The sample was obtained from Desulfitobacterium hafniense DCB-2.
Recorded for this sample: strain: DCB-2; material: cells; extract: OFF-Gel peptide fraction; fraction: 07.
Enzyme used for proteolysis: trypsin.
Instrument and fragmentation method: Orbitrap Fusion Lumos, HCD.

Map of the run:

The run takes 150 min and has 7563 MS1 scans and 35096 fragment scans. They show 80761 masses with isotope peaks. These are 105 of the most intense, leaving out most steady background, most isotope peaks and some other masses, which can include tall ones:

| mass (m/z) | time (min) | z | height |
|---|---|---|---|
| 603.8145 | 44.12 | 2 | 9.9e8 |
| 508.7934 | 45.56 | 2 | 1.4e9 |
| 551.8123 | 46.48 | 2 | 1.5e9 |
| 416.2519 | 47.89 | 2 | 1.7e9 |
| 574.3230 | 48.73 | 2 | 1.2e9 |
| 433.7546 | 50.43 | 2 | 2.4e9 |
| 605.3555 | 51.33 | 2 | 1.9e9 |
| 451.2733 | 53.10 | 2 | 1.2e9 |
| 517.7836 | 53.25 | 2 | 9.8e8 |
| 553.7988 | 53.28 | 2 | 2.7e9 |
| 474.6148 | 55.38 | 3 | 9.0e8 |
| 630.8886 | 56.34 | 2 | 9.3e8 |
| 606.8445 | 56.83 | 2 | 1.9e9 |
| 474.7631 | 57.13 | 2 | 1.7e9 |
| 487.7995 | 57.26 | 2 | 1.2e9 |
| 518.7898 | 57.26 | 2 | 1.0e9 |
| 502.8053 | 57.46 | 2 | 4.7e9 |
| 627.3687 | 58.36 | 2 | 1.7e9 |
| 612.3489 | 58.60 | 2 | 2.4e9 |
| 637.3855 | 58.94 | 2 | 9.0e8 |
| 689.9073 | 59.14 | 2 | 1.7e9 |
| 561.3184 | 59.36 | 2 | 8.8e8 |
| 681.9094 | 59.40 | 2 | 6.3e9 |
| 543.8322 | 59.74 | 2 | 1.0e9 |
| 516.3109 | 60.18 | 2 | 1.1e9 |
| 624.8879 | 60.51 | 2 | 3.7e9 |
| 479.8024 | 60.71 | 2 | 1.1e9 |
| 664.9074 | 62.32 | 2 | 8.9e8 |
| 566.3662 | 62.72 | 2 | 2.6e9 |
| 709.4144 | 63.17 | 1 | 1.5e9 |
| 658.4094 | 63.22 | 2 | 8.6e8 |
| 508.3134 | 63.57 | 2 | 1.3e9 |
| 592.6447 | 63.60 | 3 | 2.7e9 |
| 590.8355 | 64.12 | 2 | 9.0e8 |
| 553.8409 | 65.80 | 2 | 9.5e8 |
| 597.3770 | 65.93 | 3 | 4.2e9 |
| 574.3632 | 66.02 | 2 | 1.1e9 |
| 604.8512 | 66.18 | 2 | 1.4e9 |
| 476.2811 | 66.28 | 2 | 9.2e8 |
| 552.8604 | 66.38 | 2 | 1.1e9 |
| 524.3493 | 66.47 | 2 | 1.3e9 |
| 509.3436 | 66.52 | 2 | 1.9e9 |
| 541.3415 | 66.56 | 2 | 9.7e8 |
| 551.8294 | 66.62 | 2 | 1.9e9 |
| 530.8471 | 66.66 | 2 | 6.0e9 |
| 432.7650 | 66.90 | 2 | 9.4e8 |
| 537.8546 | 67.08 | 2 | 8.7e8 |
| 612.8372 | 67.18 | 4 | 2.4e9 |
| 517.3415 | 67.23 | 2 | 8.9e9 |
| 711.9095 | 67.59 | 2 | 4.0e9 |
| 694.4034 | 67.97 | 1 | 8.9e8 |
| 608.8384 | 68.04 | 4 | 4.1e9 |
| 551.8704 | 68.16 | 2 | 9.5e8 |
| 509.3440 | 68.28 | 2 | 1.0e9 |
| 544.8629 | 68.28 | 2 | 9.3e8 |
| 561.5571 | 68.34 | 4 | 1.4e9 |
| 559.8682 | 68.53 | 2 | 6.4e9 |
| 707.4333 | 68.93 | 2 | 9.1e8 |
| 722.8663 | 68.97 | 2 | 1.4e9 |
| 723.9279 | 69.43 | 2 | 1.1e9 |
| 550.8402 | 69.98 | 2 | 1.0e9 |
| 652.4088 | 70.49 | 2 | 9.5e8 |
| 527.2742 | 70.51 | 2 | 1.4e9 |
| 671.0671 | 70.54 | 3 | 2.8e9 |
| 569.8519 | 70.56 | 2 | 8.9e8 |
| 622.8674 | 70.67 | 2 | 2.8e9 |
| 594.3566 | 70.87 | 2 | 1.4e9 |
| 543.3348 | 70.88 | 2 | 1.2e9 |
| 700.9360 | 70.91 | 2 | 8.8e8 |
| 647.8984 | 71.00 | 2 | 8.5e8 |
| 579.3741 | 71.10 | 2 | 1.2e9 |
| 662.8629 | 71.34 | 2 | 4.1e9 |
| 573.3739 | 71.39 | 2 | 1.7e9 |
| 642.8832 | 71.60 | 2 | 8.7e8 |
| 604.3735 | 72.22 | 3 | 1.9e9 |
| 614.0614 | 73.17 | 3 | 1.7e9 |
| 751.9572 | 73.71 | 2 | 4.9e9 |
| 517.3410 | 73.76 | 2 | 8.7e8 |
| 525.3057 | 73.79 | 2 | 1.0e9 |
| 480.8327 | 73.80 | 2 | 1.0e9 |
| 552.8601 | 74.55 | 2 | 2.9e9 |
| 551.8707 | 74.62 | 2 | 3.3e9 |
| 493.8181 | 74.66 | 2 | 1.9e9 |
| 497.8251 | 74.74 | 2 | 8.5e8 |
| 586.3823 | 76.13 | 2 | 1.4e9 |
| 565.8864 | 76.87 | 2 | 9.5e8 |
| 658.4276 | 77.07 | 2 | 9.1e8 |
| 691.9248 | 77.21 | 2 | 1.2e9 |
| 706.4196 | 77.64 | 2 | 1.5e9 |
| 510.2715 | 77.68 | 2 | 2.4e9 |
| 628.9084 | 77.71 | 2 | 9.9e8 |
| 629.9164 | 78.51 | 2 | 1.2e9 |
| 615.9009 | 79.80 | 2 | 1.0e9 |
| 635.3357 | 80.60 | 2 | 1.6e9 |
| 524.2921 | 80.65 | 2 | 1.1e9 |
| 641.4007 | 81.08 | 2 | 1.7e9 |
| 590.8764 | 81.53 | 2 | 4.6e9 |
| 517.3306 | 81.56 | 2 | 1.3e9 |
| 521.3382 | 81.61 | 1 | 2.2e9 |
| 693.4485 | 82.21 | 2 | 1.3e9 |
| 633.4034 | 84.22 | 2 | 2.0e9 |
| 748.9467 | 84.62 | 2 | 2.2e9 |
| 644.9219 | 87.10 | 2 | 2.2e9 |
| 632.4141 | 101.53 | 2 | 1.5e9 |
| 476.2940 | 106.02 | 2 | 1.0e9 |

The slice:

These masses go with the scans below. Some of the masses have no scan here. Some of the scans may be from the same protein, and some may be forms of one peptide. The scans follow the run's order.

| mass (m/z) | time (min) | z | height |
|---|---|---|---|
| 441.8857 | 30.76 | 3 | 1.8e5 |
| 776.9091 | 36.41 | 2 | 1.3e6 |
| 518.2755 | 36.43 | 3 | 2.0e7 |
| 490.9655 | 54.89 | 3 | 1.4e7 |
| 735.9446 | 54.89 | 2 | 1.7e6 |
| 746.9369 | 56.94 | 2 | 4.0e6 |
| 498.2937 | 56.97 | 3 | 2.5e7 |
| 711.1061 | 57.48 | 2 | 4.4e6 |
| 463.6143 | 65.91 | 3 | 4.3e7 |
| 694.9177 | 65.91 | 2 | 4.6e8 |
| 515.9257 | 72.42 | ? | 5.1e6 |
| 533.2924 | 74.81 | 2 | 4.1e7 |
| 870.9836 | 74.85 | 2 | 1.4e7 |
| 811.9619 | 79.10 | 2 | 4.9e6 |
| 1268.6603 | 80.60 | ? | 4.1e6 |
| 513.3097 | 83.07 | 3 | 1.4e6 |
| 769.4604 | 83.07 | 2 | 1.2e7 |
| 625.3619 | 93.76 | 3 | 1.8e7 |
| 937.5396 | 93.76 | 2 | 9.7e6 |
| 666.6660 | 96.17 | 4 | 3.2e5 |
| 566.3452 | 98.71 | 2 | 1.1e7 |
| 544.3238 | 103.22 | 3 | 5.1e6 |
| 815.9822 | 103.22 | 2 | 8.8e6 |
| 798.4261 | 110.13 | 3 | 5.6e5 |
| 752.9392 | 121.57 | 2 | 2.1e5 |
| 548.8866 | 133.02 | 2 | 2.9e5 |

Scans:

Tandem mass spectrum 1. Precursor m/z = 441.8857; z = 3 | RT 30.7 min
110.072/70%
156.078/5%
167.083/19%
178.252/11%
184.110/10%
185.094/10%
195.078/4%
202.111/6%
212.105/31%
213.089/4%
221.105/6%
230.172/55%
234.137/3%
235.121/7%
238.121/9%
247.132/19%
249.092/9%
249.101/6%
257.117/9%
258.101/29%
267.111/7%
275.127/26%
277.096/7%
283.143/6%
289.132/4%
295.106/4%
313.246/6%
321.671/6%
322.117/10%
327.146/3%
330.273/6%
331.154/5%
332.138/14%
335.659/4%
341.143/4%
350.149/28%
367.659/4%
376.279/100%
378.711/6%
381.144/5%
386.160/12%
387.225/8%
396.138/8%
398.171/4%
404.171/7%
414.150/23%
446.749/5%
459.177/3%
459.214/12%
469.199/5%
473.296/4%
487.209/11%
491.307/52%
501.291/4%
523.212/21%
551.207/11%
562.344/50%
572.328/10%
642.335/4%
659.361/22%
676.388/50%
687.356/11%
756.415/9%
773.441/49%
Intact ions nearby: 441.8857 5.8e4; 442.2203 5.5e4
Leading candidate: M[Oxidation]EHHPNADK[TMT6plex]
Reliability: 90%
Other candidates: MEH[Oxidation]HPNADK[TMT6plex] 10%
Peak identities under the best match: y1 +K[TMT6plex] 376.279, y2 +D 491.307, y3 +A 562.344, y4 +N 676.388, y5 +P 773.441, y5^2+ 387.225, b3 +M[Oxidation]EH 414.150, b4 +H 551.207, y2-H2O 473.296, y4-NH3 659.361, y5-NH3 756.415, y5-NH3^2+ 378.711, y6-H2O^2+ 446.749, b2-CH4SO 213.089, b3-CH4SO 350.149, b3-H2O 396.138, b4-CH4SO 487.209, a2 249.092, a4 523.212, int(PN-CO) 184.110, int(PN) 212.105, int(HP) 235.121, int(HH-CO) 247.132, int(EH-H2O) 249.101, int(EH) 267.111, int(HH) 275.127, int(PNA) 283.143, int(EHH-H2O) 386.160, int(PNAD) 398.171, int(EHH) 404.171, H immonium 110.072, intact tag 230.172

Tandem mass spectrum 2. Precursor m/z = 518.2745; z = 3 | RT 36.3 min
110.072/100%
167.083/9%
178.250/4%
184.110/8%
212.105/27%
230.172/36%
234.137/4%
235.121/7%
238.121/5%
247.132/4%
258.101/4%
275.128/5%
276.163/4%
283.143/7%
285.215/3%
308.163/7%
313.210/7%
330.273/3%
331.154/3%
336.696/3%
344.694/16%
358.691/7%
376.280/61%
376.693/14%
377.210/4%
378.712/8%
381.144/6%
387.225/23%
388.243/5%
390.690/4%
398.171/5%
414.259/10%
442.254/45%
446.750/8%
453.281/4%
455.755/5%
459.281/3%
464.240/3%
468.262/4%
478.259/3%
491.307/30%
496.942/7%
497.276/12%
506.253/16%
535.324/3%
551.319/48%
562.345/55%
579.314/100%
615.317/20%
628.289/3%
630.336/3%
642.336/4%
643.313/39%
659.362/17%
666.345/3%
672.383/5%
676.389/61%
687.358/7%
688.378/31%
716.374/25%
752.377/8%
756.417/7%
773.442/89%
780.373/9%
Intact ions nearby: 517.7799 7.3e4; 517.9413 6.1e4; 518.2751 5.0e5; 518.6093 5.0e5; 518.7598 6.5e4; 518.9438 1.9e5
Relative to scan 1, the neutral mass is about 229.17 Da heavier. Recurring here: that scan's y1, y2, y3, y4, y5 and y5^2+. Moved by the same mass: scan 1's b3 to 643.313, b4 to 780.373.
Leading candidate: [TMT6plex]-M[Oxidation]EHHPNADK[TMT6plex]
Reliability: 99%
Other candidates: none
Peak identities: y1 +K[TMT6plex] 376.280, y2 +D 491.307, y3 +A 562.345, y4 +N 676.389, y5 +P 773.442, y5^2+ 387.225, y6^2+ +H 455.755, b1 +[TMT6plex]-M[Oxidation] 377.210, b2 +E 506.253, b3 +H 643.313, b4 +H 780.373, b4^2+ 390.690, y4-NH3 659.362, y5-NH3 756.417, y5-NH3^2+ 378.712, y6-H2O^2+ 446.750, b2-CH4SO 442.254, b3-CH4SO 579.314, b4-CH4SO 716.374, a2 478.259, a3 615.317, a4 752.377, parent-CH4SO^3+ 496.942, int(PN-CO) 184.110, int(PN) 212.105, int(HP) 235.121, int(HH-CO) 247.132, int(HH) 275.128, int(PNA) 283.143, int(PNAD) 398.171, H immonium 110.072, intact tag 230.172, parent-CH4SO^3+ 13C 497.276

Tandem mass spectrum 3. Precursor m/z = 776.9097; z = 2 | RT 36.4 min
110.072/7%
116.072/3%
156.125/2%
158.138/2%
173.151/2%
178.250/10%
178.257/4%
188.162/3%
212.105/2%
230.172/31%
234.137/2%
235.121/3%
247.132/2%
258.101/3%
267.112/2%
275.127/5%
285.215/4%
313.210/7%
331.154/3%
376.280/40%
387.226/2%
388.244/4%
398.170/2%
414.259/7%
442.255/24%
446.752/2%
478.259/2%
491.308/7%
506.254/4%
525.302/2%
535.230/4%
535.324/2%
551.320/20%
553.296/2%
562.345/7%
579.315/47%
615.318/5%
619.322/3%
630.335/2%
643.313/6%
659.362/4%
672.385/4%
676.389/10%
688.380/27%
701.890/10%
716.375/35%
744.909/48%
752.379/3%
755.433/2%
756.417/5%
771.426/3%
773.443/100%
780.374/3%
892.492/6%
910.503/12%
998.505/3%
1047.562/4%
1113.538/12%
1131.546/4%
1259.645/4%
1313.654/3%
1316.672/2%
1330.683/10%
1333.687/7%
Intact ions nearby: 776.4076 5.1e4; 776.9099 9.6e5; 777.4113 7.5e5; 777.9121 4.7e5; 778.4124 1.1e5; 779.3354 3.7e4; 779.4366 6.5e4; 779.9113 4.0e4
The same neutral mass as scan 2, in a different charge state and at about the same time. Shared peaks include that scan's b3, b4, y1, y2, y3, y4, y5 and y5^2+.
Leading candidate: [TMT6plex]-M[Oxidation]EHHPNADK[TMT6plex]
Reliability: 99%
Other candidates: none
Peak identities: y1 +K[TMT6plex] 376.280, y2 +D 491.308, y3 +A 562.345, y4 +N 676.389, y5 +P 773.443, y5^2+ 387.226, y6 +H 910.503, y7 +H 1047.562, b2 +[TMT6plex]-M[Oxidation]E 506.254, b3 +H 643.313, b4 +H 780.374, y4-NH3 659.362, y5-H2O 755.433, y5-NH3 756.417, y6-H2O 892.492, y6-H2O^2+ 446.752, b2-CH4SO 442.255, b3-CH4SO 579.315, b4-CH4SO 716.375, b7-CH4SO 998.505, b8-CH4SO 1113.538, a2 478.259, a3 615.318, a4 752.379, parent-CH4SO^2+ 744.909, int(PNAD) 398.170, H immonium 110.072, intact tag 230.172

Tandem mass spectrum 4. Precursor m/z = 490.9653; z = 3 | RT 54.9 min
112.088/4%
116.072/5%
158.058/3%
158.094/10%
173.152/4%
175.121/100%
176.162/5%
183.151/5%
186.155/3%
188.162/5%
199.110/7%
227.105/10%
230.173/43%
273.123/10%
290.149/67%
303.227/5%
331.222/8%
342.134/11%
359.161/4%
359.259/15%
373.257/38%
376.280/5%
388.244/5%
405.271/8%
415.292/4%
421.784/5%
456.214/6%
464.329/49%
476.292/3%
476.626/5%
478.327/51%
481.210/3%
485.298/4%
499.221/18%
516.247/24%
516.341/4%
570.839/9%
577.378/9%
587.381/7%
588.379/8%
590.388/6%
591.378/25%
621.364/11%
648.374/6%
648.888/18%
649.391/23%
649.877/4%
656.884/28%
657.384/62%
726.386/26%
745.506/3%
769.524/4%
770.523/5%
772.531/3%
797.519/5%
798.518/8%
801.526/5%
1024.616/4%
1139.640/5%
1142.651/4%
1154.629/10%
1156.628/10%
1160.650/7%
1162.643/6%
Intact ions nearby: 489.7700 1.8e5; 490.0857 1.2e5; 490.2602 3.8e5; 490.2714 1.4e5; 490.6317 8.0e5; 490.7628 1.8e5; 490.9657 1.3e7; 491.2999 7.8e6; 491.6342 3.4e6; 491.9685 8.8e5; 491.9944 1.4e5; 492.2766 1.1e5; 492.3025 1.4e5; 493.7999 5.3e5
Leading candidate: [TMT6plex]-TGK[TMT6plex]PIPEDR
Reliability: 99%
Other candidates: none
Peak identities: y1 +R 175.121, y2 +D 290.149, y4 +PE 516.247, y6 +PI 726.386, y8^2+ +GK[TMT6plex] 570.839, b1 +[TMT6plex]-T 331.222, b2 +G 388.244, b3 +K[TMT6plex] 745.506, b3^2+ 373.257, b4^2+ +P 421.784, b5^2+ +I 478.327, b7^2+ +PE 591.378, b8^2+ +D 648.888, y1-NH3 158.094, y2-NH3 273.123, y4-NH3 499.221, a1 303.227, int(PE-CO) 199.110, int(PE) 227.105, int(PED) 342.134, int(GK[TMT6plex]) 415.292, R-NH3 immonium 112.088, intact tag 230.173, b8^2+ 13C 649.391

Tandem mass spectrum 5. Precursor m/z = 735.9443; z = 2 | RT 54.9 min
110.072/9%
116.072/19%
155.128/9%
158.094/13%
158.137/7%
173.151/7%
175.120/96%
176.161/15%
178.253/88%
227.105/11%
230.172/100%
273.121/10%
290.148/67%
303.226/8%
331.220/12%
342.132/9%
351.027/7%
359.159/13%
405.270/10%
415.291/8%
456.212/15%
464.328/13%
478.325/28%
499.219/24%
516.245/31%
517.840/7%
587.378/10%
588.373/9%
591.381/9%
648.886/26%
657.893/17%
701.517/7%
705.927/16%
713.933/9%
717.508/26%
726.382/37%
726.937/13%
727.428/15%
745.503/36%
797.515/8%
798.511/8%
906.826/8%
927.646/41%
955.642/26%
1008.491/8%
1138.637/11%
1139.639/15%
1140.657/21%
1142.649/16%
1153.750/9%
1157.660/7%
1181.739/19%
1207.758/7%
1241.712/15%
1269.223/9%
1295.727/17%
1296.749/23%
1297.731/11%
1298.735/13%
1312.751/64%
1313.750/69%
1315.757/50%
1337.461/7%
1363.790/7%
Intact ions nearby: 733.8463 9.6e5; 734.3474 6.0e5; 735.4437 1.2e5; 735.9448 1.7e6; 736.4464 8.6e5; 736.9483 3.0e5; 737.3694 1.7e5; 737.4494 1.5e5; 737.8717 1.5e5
The same neutral mass as scan 4, at another charge and at about the same time. Shared peaks include that scan's b1, b3, b5^2+, b8^2+, y1, y2, y4 and y6.
Leading candidate: [TMT6plex]-TGK[TMT6plex]PIPEDR
Reliability: 98%
Other candidates: none
Peak identities: y1 +R 175.120, y2 +D 290.148, y4 +PE 516.245, y6 +PI 726.382, y8 +GK[TMT6plex] 1140.657, b1 +[TMT6plex]-T 331.220, b3 +GK[TMT6plex] 745.503, b5 +PI 955.642, b5^2+ 478.325, b7 +PE 1181.739, b8^2+ +D 648.886, y1-NH3 158.094, y2-NH3 273.121, y4-NH3 499.219, a1 303.226, a3 717.508, a5 927.646, a7 1153.750, parent-H2O^2+ 726.937, parent-NH3^2+ 727.428, int(PED) 342.132, intact tag 230.172

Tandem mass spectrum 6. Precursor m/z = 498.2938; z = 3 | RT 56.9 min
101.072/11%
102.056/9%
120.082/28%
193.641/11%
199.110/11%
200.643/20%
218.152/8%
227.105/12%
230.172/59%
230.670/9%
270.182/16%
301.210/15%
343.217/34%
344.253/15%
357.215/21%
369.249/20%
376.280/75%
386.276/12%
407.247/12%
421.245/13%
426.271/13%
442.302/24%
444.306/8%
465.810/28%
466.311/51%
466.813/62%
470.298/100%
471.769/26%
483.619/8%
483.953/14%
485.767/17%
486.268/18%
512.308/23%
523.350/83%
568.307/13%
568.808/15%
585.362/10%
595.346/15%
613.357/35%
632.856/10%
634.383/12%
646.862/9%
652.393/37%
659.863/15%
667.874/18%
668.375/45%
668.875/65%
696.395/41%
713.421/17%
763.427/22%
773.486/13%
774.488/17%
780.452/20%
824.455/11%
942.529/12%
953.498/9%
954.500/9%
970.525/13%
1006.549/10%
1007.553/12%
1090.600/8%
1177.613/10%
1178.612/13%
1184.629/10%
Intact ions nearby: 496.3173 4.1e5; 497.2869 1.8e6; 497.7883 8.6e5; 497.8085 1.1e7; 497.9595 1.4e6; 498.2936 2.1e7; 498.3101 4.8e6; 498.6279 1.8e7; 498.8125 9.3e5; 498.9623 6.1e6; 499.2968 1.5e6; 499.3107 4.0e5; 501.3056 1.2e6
Leading candidate: [TMT6plex]-RTPEQEFK[TMT6plex]
Reliability: 99%
Other candidates: none
Peak identities: y1 +K[TMT6plex] 376.280, y2 +F 523.350, y3 +E 652.393, y4 +Q 780.452, y6 +PE 1006.549, b1 +[TMT6plex]-R 386.276, b1^2+ 193.641, b4 +TPE 713.421, b4^2+ 357.215, b5^2+ +Q 421.245, b6 +E 970.525, b6^2+ 485.767, y3-H2O 634.383, y4-NH3 763.427, b2-NH3 470.298, b4-NH3 696.395, b5-NH3 824.455, b6-NH3 953.498, a6 942.529, Q immonium 101.072, E immonium 102.056, F immonium 120.082, intact tag 230.172, b6^2+ 13C 486.268, b6-NH3 13C 954.500, y6 13C 1007.553

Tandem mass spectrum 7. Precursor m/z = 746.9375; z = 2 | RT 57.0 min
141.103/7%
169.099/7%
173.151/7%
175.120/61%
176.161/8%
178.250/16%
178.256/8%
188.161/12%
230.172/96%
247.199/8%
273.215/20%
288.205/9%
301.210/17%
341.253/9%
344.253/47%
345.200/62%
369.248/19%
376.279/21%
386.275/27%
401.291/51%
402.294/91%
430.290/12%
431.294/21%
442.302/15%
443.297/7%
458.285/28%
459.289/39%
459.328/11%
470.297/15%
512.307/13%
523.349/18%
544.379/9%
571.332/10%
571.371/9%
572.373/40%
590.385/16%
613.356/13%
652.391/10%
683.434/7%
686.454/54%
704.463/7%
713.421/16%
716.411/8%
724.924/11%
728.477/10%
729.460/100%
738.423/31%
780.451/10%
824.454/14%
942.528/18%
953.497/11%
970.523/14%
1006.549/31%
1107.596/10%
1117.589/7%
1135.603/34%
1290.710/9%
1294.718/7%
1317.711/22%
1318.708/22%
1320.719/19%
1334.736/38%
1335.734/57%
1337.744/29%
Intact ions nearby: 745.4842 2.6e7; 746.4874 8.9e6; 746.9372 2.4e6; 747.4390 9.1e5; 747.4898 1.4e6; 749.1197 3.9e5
Same neutral mass as scan 6, at another charge and at about the same time. The peaks in common include that scan's b1, b4, b6, y1, y2, y3, y4 and y6.
Leading candidate: [TMT6plex]-RTPEQEFK[TMT6plex]
Reliability: 99%
Other candidates: none
Peak identities: y1 +K[TMT6plex] 376.279, y2 +F 523.349, y3 +E 652.391, y4 +Q 780.451, y6 +PE 1006.549, y7 +T 1107.596, b1 +[TMT6plex]-R 386.275, b4 +TPE 713.421, b6 +QE 970.523, b7 +F 1117.589, b2-NH3 470.297, b5-NH3 824.454, b6-NH3 953.497, a2 459.328, a6 942.528, parent-NH3^2+ 738.423, intact tag 230.172

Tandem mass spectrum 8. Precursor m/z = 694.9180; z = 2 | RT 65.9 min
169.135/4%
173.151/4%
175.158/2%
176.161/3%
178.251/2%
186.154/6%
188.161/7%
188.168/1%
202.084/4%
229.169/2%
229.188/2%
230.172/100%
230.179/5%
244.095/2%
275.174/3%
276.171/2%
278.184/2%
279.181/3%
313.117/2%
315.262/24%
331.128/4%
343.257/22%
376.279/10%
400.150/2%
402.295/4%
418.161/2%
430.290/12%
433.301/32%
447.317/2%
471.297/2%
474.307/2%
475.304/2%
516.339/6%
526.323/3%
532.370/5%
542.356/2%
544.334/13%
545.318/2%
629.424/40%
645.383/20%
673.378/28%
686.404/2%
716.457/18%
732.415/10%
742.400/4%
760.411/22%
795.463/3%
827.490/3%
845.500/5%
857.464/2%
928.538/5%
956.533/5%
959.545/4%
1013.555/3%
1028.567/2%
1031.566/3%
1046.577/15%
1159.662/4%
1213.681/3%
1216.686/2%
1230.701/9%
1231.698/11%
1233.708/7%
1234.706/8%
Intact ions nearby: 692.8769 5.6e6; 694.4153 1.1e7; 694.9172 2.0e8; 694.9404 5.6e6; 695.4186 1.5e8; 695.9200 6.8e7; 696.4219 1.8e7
Leading candidate: [TMT6plex]-ISNESPVGK[TMT6plex]
Reliability: 99%
Other candidates: none
Peak identities: y1 +K[TMT6plex] 376.279, y2 +G 433.301, y3 +V 532.370, y4 +P 629.424, y5 +S 716.457, y6 +E 845.500, y7 +N 959.545, y8 +S 1046.577, b1 +[TMT6plex]-I 343.257, b2 +S 430.290, b3 +N 544.334, b4 +E 673.378, b5 +S 760.411, b6 +P 857.464, b7 +V 956.533, b8 +G 1013.555, y6-H2O 827.490, y8-H2O 1028.567, b3-H2O 526.323, b5-H2O 742.400, a1 315.262, a2 402.295, a3 516.339, a4 645.383, a5 732.415, a7 928.538, parent-NH3^2+ 686.404, int(SN) 202.084, int(NE) 244.095, int(SNE-H2O) 313.117, int(SNE) 331.128, int(SNES) 418.161, intact tag 230.172

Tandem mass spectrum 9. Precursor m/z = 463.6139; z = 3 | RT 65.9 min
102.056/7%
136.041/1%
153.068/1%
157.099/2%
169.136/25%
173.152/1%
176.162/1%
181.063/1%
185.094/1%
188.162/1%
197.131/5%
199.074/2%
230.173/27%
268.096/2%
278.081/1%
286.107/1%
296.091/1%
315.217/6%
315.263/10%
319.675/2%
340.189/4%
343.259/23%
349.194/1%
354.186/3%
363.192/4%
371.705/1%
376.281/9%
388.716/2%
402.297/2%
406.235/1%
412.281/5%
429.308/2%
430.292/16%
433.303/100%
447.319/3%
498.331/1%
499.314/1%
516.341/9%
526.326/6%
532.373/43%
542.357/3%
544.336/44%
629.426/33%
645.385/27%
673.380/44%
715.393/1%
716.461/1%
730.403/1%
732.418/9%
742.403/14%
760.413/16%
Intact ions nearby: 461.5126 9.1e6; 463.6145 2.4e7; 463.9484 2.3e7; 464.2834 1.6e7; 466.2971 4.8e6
Same neutral mass as scan 8, at another charge and at about the same time. The peaks in common include scan 8's b3, b4, b5, y1, y2, y3, y4 and y5.
Leading candidate: [TMT6plex]-ISNESPVGK[TMT6plex]
Reliability: 99%
Other candidates: none
Peak identities: y1 +K[TMT6plex] 376.281, y2 +G 433.303, y3 +V 532.373, y4 +P 629.426, y4^2+ 315.217, y5 +S 716.461, b1 +[TMT6plex]-I 343.259, b2 +S 430.292, b3 +N 544.336, b4 +E 673.380, b5 +S 760.413, b2-H2O 412.281, b3-H2O 526.326, b5-H2O 742.403, a1 315.263, a2 402.297, a3 516.341, a4 645.385, a5 732.418, int(VG) 157.099, int(PV-CO) 169.136, int(SP) 185.094, int(PV) 197.131, E immonium 102.056, intact tag 230.173

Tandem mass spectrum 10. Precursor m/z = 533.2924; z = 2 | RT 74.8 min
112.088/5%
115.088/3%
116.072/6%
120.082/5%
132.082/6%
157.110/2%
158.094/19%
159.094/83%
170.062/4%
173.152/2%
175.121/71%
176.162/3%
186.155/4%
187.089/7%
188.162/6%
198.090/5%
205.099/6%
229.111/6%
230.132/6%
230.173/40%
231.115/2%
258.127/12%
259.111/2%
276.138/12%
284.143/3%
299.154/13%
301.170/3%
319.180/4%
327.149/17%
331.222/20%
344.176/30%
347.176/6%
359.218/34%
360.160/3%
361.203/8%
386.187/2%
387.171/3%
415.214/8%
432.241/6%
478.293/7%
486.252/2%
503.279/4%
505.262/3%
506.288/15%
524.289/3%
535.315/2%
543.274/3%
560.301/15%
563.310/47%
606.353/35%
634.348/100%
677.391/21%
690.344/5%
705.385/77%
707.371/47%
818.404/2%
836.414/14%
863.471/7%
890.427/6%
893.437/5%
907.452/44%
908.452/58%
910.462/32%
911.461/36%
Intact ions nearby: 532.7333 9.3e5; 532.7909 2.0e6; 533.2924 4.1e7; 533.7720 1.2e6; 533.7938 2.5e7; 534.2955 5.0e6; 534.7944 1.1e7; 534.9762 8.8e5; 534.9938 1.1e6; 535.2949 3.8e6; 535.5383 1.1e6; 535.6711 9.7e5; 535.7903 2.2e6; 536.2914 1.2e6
Leading candidate: [TMT6plex]-EFGAAWR
Reliability: 99%
Other candidates: none
Peak identities: y1 +R 175.121, y2 +W 361.203, y3 +A 432.241, y4 +A 503.279, y5 +G 560.301, y6 +F 707.371, b1 +[TMT6plex]-E 359.218, b2 +F 506.288, b3 +G 563.310, b4 +A 634.348, b5 +A 705.385, y1-H2O 157.110, y1-NH3 158.094, y2-NH3 344.176, y3-NH3 415.214, y4-NH3 486.252, y5-NH3 543.274, y6-NH3 690.344, a1 331.222, a2 478.293, a3 535.315, a4 606.353, a5 677.391, parent-H2O^2+ 524.289, int(FG) 205.099, int(AW-CO) 230.132, int(AW) 258.127, int(FGA) 276.138, int(FGAA) 347.176, int(GAAW) 386.187, R-NH3 immonium 112.088, F immonium 120.082, W immonium 159.094, intact tag 230.173

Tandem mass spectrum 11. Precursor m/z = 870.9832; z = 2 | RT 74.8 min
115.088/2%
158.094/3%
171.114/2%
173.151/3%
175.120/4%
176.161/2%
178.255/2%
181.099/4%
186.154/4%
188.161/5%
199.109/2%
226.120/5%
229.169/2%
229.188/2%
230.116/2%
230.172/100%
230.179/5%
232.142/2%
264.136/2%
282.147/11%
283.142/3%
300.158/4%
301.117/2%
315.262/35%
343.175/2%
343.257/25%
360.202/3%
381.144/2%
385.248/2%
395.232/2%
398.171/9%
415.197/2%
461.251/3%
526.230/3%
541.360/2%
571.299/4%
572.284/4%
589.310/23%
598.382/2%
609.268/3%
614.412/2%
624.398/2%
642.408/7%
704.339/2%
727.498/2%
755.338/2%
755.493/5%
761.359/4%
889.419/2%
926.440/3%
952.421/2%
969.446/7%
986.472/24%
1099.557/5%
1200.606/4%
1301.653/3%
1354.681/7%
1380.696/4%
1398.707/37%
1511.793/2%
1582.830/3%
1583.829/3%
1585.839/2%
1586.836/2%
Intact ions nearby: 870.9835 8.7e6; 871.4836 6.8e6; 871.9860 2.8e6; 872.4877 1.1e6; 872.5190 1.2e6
Leading candidate: [TMT6plex]-IPTTLPQGDQTQGR
Reliability: 99%
Other candidates: none
Peak identities: y1 +R 175.120, y2 +G 232.142, y3 +Q 360.202, y4 +T 461.251, y5 +Q 589.310, y6 +D 704.339, y7 +G 761.359, y8 +Q 889.419, y9 +P 986.472, y10 +L 1099.557, y11 +T 1200.606, y12 +T 1301.653, y13 +P 1398.707, b1 +[TMT6plex]-I 343.257, b3 +PT 541.360, b4 +T 642.408, b5 +L 755.493, y1-NH3 158.094, y3-NH3 343.175, y5-H2O 571.299, y5-NH3 572.284, y9-NH3 969.446, y13-H2O 1380.696, b4-H2O 624.398, a1 315.262, a4 614.412, a5 727.498, int(PT-CO) 171.114, int(PT-H2O) 181.099, int(PT) 199.109, int(PQ) 226.120, int(QT) 230.116, int(PTT-H2O) 282.147, int(PQG) 283.142, int(PTT) 300.158, int(QGD) 301.117, int(PQGD) 398.171, int(QTQG) 415.197, int(PQGDQ) 526.230, intact tag 230.172

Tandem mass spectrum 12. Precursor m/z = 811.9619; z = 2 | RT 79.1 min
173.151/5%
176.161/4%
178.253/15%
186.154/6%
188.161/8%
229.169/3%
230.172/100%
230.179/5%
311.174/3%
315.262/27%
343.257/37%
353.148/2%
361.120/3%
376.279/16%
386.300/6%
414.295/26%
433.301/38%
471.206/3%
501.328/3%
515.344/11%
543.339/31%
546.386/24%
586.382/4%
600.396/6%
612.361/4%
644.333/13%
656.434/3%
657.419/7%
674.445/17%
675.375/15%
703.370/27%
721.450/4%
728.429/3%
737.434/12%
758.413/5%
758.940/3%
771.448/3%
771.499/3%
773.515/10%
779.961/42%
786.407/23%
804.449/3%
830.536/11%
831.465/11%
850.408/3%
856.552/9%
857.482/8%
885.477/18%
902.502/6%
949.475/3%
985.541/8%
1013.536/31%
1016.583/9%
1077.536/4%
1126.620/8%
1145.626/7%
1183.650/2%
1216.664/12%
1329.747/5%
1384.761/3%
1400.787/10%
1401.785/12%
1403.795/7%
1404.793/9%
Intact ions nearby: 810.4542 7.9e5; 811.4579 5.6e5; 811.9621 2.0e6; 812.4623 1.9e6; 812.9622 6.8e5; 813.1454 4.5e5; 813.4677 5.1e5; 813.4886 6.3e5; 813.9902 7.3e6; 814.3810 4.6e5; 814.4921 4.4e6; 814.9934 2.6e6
Leading candidate: [TMT6plex]-LAEC[Carbamidomethyl]M[Oxidation]VQIGK[TMT6plex]
Reliability: 99%
Other candidates: none
Peak identities: y1 +K[TMT6plex] 376.279, y2 +G 433.301, y3 +I 546.386, y4 +Q 674.445, y5 +V 773.515, b1 +[TMT6plex]-L 343.257, b2 +A 414.295, b3 +E 543.339, b4 +C[Carbamidomethyl] 703.370, b5 +M[Oxidation] 850.408, b6 +V 949.475, b7 +Q 1077.536, y4-H2O 656.434, y4-NH3 657.419, y6-CH4SO 856.552, y7-CH4SO 1016.583, y8-CH4SO 1145.626, y9-CH4SO 1216.664, b5-CH4SO 786.407, b6-CH4SO 885.477, b7-CH4SO 1013.536, b8-CH4SO 1126.620, b9-CH4SO 1183.650, a1 315.262, a2 386.300, a3 515.344, a4 675.375, parent-CH4SO^2+ 779.961, int(AEC[Carbamidomethyl]) 361.120, intact tag 230.172

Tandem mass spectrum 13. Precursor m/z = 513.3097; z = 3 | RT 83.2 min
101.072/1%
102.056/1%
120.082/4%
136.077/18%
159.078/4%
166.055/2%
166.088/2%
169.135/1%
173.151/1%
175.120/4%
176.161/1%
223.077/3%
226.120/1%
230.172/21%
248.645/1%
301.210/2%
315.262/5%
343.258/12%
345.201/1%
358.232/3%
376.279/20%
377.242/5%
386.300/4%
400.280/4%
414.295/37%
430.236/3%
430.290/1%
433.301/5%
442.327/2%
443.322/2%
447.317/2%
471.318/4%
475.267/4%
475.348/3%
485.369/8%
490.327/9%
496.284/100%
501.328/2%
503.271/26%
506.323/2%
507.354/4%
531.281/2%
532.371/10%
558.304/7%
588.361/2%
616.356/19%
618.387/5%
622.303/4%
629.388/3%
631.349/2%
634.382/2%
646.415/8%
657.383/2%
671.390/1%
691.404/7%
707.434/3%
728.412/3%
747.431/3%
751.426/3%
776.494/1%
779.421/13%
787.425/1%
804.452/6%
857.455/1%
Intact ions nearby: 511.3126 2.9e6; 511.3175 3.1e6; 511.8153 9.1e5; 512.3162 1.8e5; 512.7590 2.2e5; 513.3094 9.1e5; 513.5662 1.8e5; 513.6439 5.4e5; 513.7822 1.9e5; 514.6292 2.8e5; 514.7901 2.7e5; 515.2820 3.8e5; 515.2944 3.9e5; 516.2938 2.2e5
Leading candidate: [TMT6plex]-SADIYLNGVK[TMT6plex]
Reliability: 99%
Other candidates: none
Peak identities: y1 +K[TMT6plex] 376.279, y2 +V 475.348, y3 +G 532.371, y4 +N 646.415, b3 +[TMT6plex]-SAD 503.271, b4 +I 616.356, b5 +Y 779.421, y4-NH3 629.388, a4 588.361, a5 751.426, Y immonium 136.077, intact tag 230.172

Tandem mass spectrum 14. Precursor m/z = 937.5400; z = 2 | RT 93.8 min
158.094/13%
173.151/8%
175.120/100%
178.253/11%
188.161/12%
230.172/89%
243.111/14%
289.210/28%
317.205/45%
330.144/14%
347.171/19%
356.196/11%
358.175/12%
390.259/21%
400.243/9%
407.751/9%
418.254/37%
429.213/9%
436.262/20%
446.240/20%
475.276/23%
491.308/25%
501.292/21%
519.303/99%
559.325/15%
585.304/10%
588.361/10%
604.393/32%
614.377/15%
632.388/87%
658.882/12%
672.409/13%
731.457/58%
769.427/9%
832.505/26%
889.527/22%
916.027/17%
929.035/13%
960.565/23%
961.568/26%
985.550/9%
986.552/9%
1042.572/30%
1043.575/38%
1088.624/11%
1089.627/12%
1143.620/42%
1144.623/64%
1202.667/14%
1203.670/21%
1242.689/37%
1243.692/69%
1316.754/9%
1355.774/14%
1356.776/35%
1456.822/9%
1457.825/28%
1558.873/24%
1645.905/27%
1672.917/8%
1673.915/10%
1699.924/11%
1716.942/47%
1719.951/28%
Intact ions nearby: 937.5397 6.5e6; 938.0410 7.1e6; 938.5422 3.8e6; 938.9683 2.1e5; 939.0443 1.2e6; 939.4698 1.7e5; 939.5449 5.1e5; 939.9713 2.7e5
Leading candidate: [TMT6plex]-STTIVTGAQNLLVGDR
Reliability: 99%
Other candidates: none
Peak identities: y1 +R 175.120, y3 +GD 347.171, y4 +V 446.240, y5 +L 559.325, y6 +L 672.409, y9 +AQN 985.550, y10 +G 1042.572, y11 +T 1143.620, y12 +V 1242.689, y13 +I 1355.774, y14 +T 1456.822, b1 +[TMT6plex]-S 317.205, b2 +T 418.254, b3 +T 519.303, b4 +I 632.388, b5 +V 731.457, b6 +T 832.505, b7 +G 889.527, b8 +A 960.565, b9 +Q 1088.624, b10 +N 1202.667, y1-NH3 158.094, y3-NH3 330.144, y4-NH3 429.213, y7-NH3 769.427, b2-H2O 400.243, b3-H2O 501.292, b4-H2O 614.377, a1 289.210, a2 390.259, a3 491.308, a4 604.393, int(QN) 243.111, int(QNL) 356.196, int(TGAQ) 358.175, intact tag 230.172, b8 13C 961.568, y9 13C 986.552, y10 13C 1043.575, b9 13C 1089.627

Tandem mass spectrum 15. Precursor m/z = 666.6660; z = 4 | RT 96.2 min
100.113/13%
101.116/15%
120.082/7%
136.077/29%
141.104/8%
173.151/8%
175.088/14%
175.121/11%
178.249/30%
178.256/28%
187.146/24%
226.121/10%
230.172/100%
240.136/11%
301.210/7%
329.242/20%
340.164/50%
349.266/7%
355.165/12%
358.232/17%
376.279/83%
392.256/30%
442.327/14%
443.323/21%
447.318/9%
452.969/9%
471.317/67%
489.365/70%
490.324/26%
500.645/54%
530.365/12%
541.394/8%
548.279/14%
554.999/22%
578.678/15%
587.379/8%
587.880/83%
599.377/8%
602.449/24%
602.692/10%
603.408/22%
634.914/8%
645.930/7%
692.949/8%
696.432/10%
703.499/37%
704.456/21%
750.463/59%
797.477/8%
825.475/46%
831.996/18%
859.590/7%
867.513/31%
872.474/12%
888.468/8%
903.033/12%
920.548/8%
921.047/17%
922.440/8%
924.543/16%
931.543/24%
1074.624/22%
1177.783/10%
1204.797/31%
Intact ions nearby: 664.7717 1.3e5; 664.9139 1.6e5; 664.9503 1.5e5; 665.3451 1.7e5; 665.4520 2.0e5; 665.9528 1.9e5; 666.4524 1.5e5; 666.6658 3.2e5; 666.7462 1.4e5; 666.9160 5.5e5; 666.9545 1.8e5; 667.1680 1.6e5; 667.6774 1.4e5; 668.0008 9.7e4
Leading candidate: [TMT6plex]-K[TMT6plex]K[TMT6plex]DDPIDYAAGVTLLK[TMT6plex]
Reliability: 99%
Other candidates: none
Peak identities: y1 +K[TMT6plex] 376.279, y2 +L 489.365, y3 +L 602.449, y4 +T 703.499, y6 +GV 859.590, b3^2+ +[TMT6plex]-K[TMT6plex]K[TMT6plex]D 530.365, b4^2+ +D 587.880, b4^3+ 392.256, b6^2+ +PI 692.949, b7^2+ +D 750.463, b7^3+ 500.645, b8^2+ +Y 831.996, b8^3+ 554.999, b9^2+ +A 867.513, b9^3+ 578.678, b10^2+ +A 903.033, b11^2+ +G 931.543, Y immonium 136.077, intact tag 230.172

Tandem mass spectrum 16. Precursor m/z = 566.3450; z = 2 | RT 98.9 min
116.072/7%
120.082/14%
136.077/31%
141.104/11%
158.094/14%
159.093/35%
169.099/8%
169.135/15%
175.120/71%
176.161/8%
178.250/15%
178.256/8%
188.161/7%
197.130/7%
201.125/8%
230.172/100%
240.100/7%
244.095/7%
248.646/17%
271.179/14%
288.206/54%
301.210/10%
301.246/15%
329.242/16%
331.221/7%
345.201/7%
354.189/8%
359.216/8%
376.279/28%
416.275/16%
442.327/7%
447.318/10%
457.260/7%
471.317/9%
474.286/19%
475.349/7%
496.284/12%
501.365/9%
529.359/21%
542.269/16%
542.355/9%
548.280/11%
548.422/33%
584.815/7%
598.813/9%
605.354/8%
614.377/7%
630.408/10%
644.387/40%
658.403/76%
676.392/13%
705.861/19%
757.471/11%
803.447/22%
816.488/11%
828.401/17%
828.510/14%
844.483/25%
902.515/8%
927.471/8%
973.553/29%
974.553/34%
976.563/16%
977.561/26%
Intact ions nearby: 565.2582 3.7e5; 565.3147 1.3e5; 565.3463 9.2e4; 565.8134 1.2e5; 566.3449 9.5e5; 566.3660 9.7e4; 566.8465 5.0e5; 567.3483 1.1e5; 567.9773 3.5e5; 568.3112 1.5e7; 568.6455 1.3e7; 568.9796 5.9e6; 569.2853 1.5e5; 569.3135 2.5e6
Leading candidate: [TMT6plex]-VSLEWLR
Reliability: 99%
Other candidates: none
Peak identities: y1 +R 175.120, y2 +L 288.206, y3 +W 474.286, y6 +SLE 803.447, b1 +[TMT6plex]-V 329.242, b2 +S 416.275, b3 +L 529.359, b4 +E 658.403, b5 +W 844.483, y1-NH3 158.094, y2-NH3 271.179, y3-NH3 457.260, a1 301.246, a3 501.365, a4 630.408, a5 816.488, W immonium 159.093, intact tag 230.172

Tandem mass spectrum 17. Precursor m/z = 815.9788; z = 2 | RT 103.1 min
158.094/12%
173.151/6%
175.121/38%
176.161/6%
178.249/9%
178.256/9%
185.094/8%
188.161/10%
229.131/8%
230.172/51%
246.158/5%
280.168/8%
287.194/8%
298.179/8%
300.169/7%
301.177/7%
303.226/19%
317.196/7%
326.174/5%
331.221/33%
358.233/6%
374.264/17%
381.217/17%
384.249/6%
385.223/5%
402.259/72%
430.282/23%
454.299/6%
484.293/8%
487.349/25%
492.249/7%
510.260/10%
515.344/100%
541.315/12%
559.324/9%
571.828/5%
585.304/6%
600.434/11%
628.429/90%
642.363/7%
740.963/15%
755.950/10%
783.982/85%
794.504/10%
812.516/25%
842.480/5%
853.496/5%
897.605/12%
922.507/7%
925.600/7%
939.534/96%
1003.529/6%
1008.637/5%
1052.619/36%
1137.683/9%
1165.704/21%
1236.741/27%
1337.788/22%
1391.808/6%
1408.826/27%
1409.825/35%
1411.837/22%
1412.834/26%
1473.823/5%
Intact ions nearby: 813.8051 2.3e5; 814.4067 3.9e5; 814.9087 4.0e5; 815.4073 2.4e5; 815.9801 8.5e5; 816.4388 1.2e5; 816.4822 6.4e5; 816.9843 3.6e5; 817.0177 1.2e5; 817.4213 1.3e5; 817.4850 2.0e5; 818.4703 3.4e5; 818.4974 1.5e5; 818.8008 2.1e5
Leading candidate: [TMT6plex]-TALLPSIM[Oxidation]EIAAR
Reliability: 99%
Other candidates: none
Peak identities: y1 +R 175.121, y2 +A 246.158, y3 +A 317.196, y4 +I 430.282, y5 +E 559.324, y9 1003.529, b1 +[TMT6plex]-T 331.221, b2 +A 402.259, b3 +L 515.344, b4 +L 628.429, b6 +PS 812.516, b7 +I 925.600, y1-NH3 158.094, y2-NH3 229.131, y3-NH3 300.169, y5-H2O 541.315, y8-CH4SO 842.480, y9-CH4SO 939.534, y10-CH4SO 1052.619, y11-CH4SO 1165.704, y12-CH4SO 1236.741, y12-NH3^2+ 642.363, b2-H2O 384.249, b6-H2O 794.504, b8-CH4SO 1008.637, b9-CH4SO 1137.683, a1 303.226, a2 374.264, a3 487.349, a4 600.434, a7 897.605, parent-CH4SO^2+ 783.982, int(PS) 185.094, int(LPS-H2O) 280.168, int(LPS) 298.179, intact tag 230.172

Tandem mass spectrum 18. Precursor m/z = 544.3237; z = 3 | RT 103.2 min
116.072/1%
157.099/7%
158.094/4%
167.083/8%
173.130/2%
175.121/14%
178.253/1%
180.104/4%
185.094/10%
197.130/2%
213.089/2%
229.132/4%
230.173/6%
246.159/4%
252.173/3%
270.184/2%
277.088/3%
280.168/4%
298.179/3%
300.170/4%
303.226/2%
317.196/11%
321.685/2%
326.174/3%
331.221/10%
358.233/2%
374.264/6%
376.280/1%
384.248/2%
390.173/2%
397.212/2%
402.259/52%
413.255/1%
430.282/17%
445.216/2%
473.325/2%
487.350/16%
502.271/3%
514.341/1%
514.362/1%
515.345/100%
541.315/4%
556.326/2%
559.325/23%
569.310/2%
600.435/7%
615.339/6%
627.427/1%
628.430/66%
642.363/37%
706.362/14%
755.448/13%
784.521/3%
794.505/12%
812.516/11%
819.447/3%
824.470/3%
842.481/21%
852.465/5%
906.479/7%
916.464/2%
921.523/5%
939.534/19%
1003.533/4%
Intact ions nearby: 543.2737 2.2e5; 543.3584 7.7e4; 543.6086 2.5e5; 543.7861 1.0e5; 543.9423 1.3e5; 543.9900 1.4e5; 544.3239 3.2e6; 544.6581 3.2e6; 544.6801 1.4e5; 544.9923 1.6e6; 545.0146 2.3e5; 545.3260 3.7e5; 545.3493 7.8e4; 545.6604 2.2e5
The same neutral mass as scan 17, in a different charge state and at about the same time. Shared peaks include that scan's b4, b6, y1, y2, y3, y4, y5 and y9.
Leading candidate: [TMT6plex]-TALLPSIM[Oxidation]EIAAR
Reliability: 99%
Other candidates: none
Peak identities: y1 +R 175.121, y2 +A 246.159, y3 +A 317.196, y4 +I 430.282, y5 +E 559.325, y5^2+ 280.168, y6 +M[Oxidation] 706.362, y7 +I 819.447, y8 +S 906.479, y9 +P 1003.533, y9^2+ 502.271, b1 +[TMT6plex]-T 331.221, b2 +A 402.259, b3 +L 515.345, b4 +L 628.430, b6 +PS 812.516, y1-NH3 158.094, y2-NH3 229.132, y3-NH3 300.170, y4-NH3 413.255, y5-H2O 541.315, y7-CH4SO 755.448, y8-CH4SO 842.481, y9-CH4SO 939.534, y12-NH3^2+ 642.363, b2-H2O 384.248, b6-H2O 794.505, a1 303.226, a2 374.264, a3 487.350, a4 600.435, a6 784.521, int(PS-CO) 157.099, int(PS-H2O) 167.083, int(PS) 185.094, int(M[Oxidation]E) 277.088, int(LPS) 298.179, int(IM[Oxidation]E) 390.173, int(PSIM[Oxidation]) 445.216, intact tag 230.173

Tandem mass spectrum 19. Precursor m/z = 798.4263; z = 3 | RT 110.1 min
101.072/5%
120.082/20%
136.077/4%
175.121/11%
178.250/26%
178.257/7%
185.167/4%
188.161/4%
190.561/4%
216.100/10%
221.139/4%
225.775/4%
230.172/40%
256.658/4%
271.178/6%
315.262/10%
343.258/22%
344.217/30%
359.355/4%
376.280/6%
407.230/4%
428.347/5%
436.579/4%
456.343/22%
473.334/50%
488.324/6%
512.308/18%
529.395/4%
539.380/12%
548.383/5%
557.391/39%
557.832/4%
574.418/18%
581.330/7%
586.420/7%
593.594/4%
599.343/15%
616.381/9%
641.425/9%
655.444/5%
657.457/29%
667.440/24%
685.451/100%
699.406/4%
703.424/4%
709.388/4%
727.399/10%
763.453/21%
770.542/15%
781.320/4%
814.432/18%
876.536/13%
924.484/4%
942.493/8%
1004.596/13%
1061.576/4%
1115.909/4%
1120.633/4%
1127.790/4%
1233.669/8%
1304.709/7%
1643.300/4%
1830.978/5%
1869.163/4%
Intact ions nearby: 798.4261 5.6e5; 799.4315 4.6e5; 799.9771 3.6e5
Leading candidate: [TMT6plex]-NPASQSQFANDQLFQSLLR
Reliability: 99%
Other candidates: none
Peak identities: y1 +R 175.121, y4 +SLL 488.324, y5 +Q 616.381, y6 +F 763.453, y7 +L 876.536, y8 +Q 1004.596, y10 +ND 1233.669, y11 +A 1304.709, b1 +[TMT6plex]-N 344.217, b3 +PA 512.308, b4 +S 599.343, b5 +Q 727.399, b6 +S 814.432, b7 +Q 942.493, y2-NH3 271.178, b4-H2O 581.330, b5-H2O 709.388, b7-H2O 924.484, a5 699.406, Q immonium 101.072, F immonium 120.082, intact tag 230.172

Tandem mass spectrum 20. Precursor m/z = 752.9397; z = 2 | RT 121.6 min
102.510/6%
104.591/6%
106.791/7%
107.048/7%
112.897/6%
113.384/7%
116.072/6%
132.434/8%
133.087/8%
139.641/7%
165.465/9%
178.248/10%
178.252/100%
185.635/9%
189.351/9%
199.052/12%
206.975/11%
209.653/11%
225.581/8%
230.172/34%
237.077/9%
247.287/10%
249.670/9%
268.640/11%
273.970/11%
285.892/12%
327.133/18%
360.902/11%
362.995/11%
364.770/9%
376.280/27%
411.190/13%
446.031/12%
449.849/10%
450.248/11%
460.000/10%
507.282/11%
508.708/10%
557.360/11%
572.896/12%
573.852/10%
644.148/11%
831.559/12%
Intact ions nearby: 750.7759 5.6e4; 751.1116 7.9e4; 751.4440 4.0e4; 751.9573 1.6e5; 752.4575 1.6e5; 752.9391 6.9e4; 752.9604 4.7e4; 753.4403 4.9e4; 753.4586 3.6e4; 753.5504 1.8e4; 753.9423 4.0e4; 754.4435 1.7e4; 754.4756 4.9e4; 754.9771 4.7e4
Leading candidate: unknown

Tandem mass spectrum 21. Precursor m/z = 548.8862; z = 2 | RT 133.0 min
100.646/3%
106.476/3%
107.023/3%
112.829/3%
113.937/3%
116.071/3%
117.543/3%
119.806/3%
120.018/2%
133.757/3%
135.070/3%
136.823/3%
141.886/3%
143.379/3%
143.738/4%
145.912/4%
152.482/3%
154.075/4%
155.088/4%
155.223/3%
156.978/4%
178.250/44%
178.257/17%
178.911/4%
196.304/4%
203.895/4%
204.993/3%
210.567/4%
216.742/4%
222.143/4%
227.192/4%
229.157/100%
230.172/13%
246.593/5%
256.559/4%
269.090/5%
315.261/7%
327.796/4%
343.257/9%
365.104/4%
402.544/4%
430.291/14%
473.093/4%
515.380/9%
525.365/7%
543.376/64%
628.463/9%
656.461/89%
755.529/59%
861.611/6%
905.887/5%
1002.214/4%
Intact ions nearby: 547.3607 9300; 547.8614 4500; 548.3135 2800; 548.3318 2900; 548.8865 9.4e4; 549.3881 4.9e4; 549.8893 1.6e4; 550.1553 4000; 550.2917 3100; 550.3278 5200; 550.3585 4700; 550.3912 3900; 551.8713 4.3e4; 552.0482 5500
Leading candidate: [TMT6plex]-ISLIVIPL
Reliability: 98%
Other candidates: none
Peak identities: y2 +PL 229.157, b1 +[TMT6plex]-I 343.257, b2 +S 430.291, b3 +L 543.376, b4 +I 656.461, b5 +V 755.529, b3-H2O 525.365, a1 315.261, a3 515.380, a4 628.463, intact tag 230.172

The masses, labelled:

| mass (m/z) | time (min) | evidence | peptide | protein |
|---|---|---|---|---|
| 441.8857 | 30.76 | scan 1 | M[Oxidation]EHHPNADK[TMT6plex] (site uncertain) | pheT |
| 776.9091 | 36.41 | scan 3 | [TMT6plex]-M[Oxidation]EHHPNADK[TMT6plex] | pheT |
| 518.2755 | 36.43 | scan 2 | [TMT6plex]-M[Oxidation]EHHPNADK[TMT6plex] | pheT |
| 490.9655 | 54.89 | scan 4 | [TMT6plex]-TGK[TMT6plex]PIPEDR | pheT |
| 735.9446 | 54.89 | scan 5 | [TMT6plex]-TGK[TMT6plex]PIPEDR | pheT |
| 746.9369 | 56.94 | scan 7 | [TMT6plex]-RTPEQEFK[TMT6plex] | pheT |
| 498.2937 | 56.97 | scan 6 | [TMT6plex]-RTPEQEFK[TMT6plex] | pheT |
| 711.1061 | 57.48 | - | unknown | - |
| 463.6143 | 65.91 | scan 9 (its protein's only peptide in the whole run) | [TMT6plex]-ISNESPVGK[TMT6plex] | greA (rests on one peptide) |
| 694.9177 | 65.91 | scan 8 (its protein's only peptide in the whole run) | [TMT6plex]-ISNESPVGK[TMT6plex] | greA (rests on one peptide) |
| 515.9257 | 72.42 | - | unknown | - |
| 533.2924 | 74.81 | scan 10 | [TMT6plex]-EFGAAWR | pheT |
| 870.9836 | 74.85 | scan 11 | [TMT6plex]-IPTTLPQGDQTQGR | pheT |
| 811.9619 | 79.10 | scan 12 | [TMT6plex]-LAEC[Carbamidomethyl]M[Oxidation]VQIGK[TMT6plex] | Pyrimidine-nucleoside phosphorylase (B8FPN3) |
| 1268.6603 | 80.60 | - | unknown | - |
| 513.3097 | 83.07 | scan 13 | [TMT6plex]-SADIYLNGVK[TMT6plex] | pheT |
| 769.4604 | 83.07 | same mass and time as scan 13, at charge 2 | [TMT6plex]-SADIYLNGVK[TMT6plex] | pheT |
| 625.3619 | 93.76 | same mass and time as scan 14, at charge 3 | [TMT6plex]-STTIVTGAQNLLVGDR | pheT |
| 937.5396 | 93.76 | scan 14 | [TMT6plex]-STTIVTGAQNLLVGDR | pheT |
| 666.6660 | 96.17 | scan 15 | [TMT6plex]-K[TMT6plex]K[TMT6plex]DDPIDYAAGVTLLK[TMT6plex] | Pyrimidine-nucleoside phosphorylase (B8FPN3) |
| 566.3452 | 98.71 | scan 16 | [TMT6plex]-VSLEWLR | pheT |
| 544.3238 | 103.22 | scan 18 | [TMT6plex]-TALLPSIM[Oxidation]EIAAR | pheT |
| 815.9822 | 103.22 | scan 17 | [TMT6plex]-TALLPSIM[Oxidation]EIAAR | pheT |
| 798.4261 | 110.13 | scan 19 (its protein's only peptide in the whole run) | [TMT6plex]-NPASQSQFANDQLFQSLLR | DUF2357 domain-containing protein (B8FUI2) (rests on one peptide) |
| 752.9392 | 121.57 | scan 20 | unknown | - |
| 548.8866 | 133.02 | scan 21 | [TMT6plex]-ISLIVIPL | Pyrimidine-nucleoside phosphorylase (B8FPN3) |

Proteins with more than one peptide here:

- Scans 1, 2, 3, 4, 5, 6, 7, 10, 11, 13, 14, 16, 17 and 18: 9 peptides of Phenylalanine--tRNA ligase beta subunit (pheT, B8G0L9). These scans cover residues 3-9, 53-61, 73-88, 480-501, 552-564, 654-663, 751-759 and 794-800 of its 801 residues.
- Scans 12, 15 and 21: 3 peptides of Pyrimidine-nucleoside phosphorylase (Dhaf_3447, B8FPN3). These scans cover residues 91-98, 217-226 and 367-382 of its 430 residues.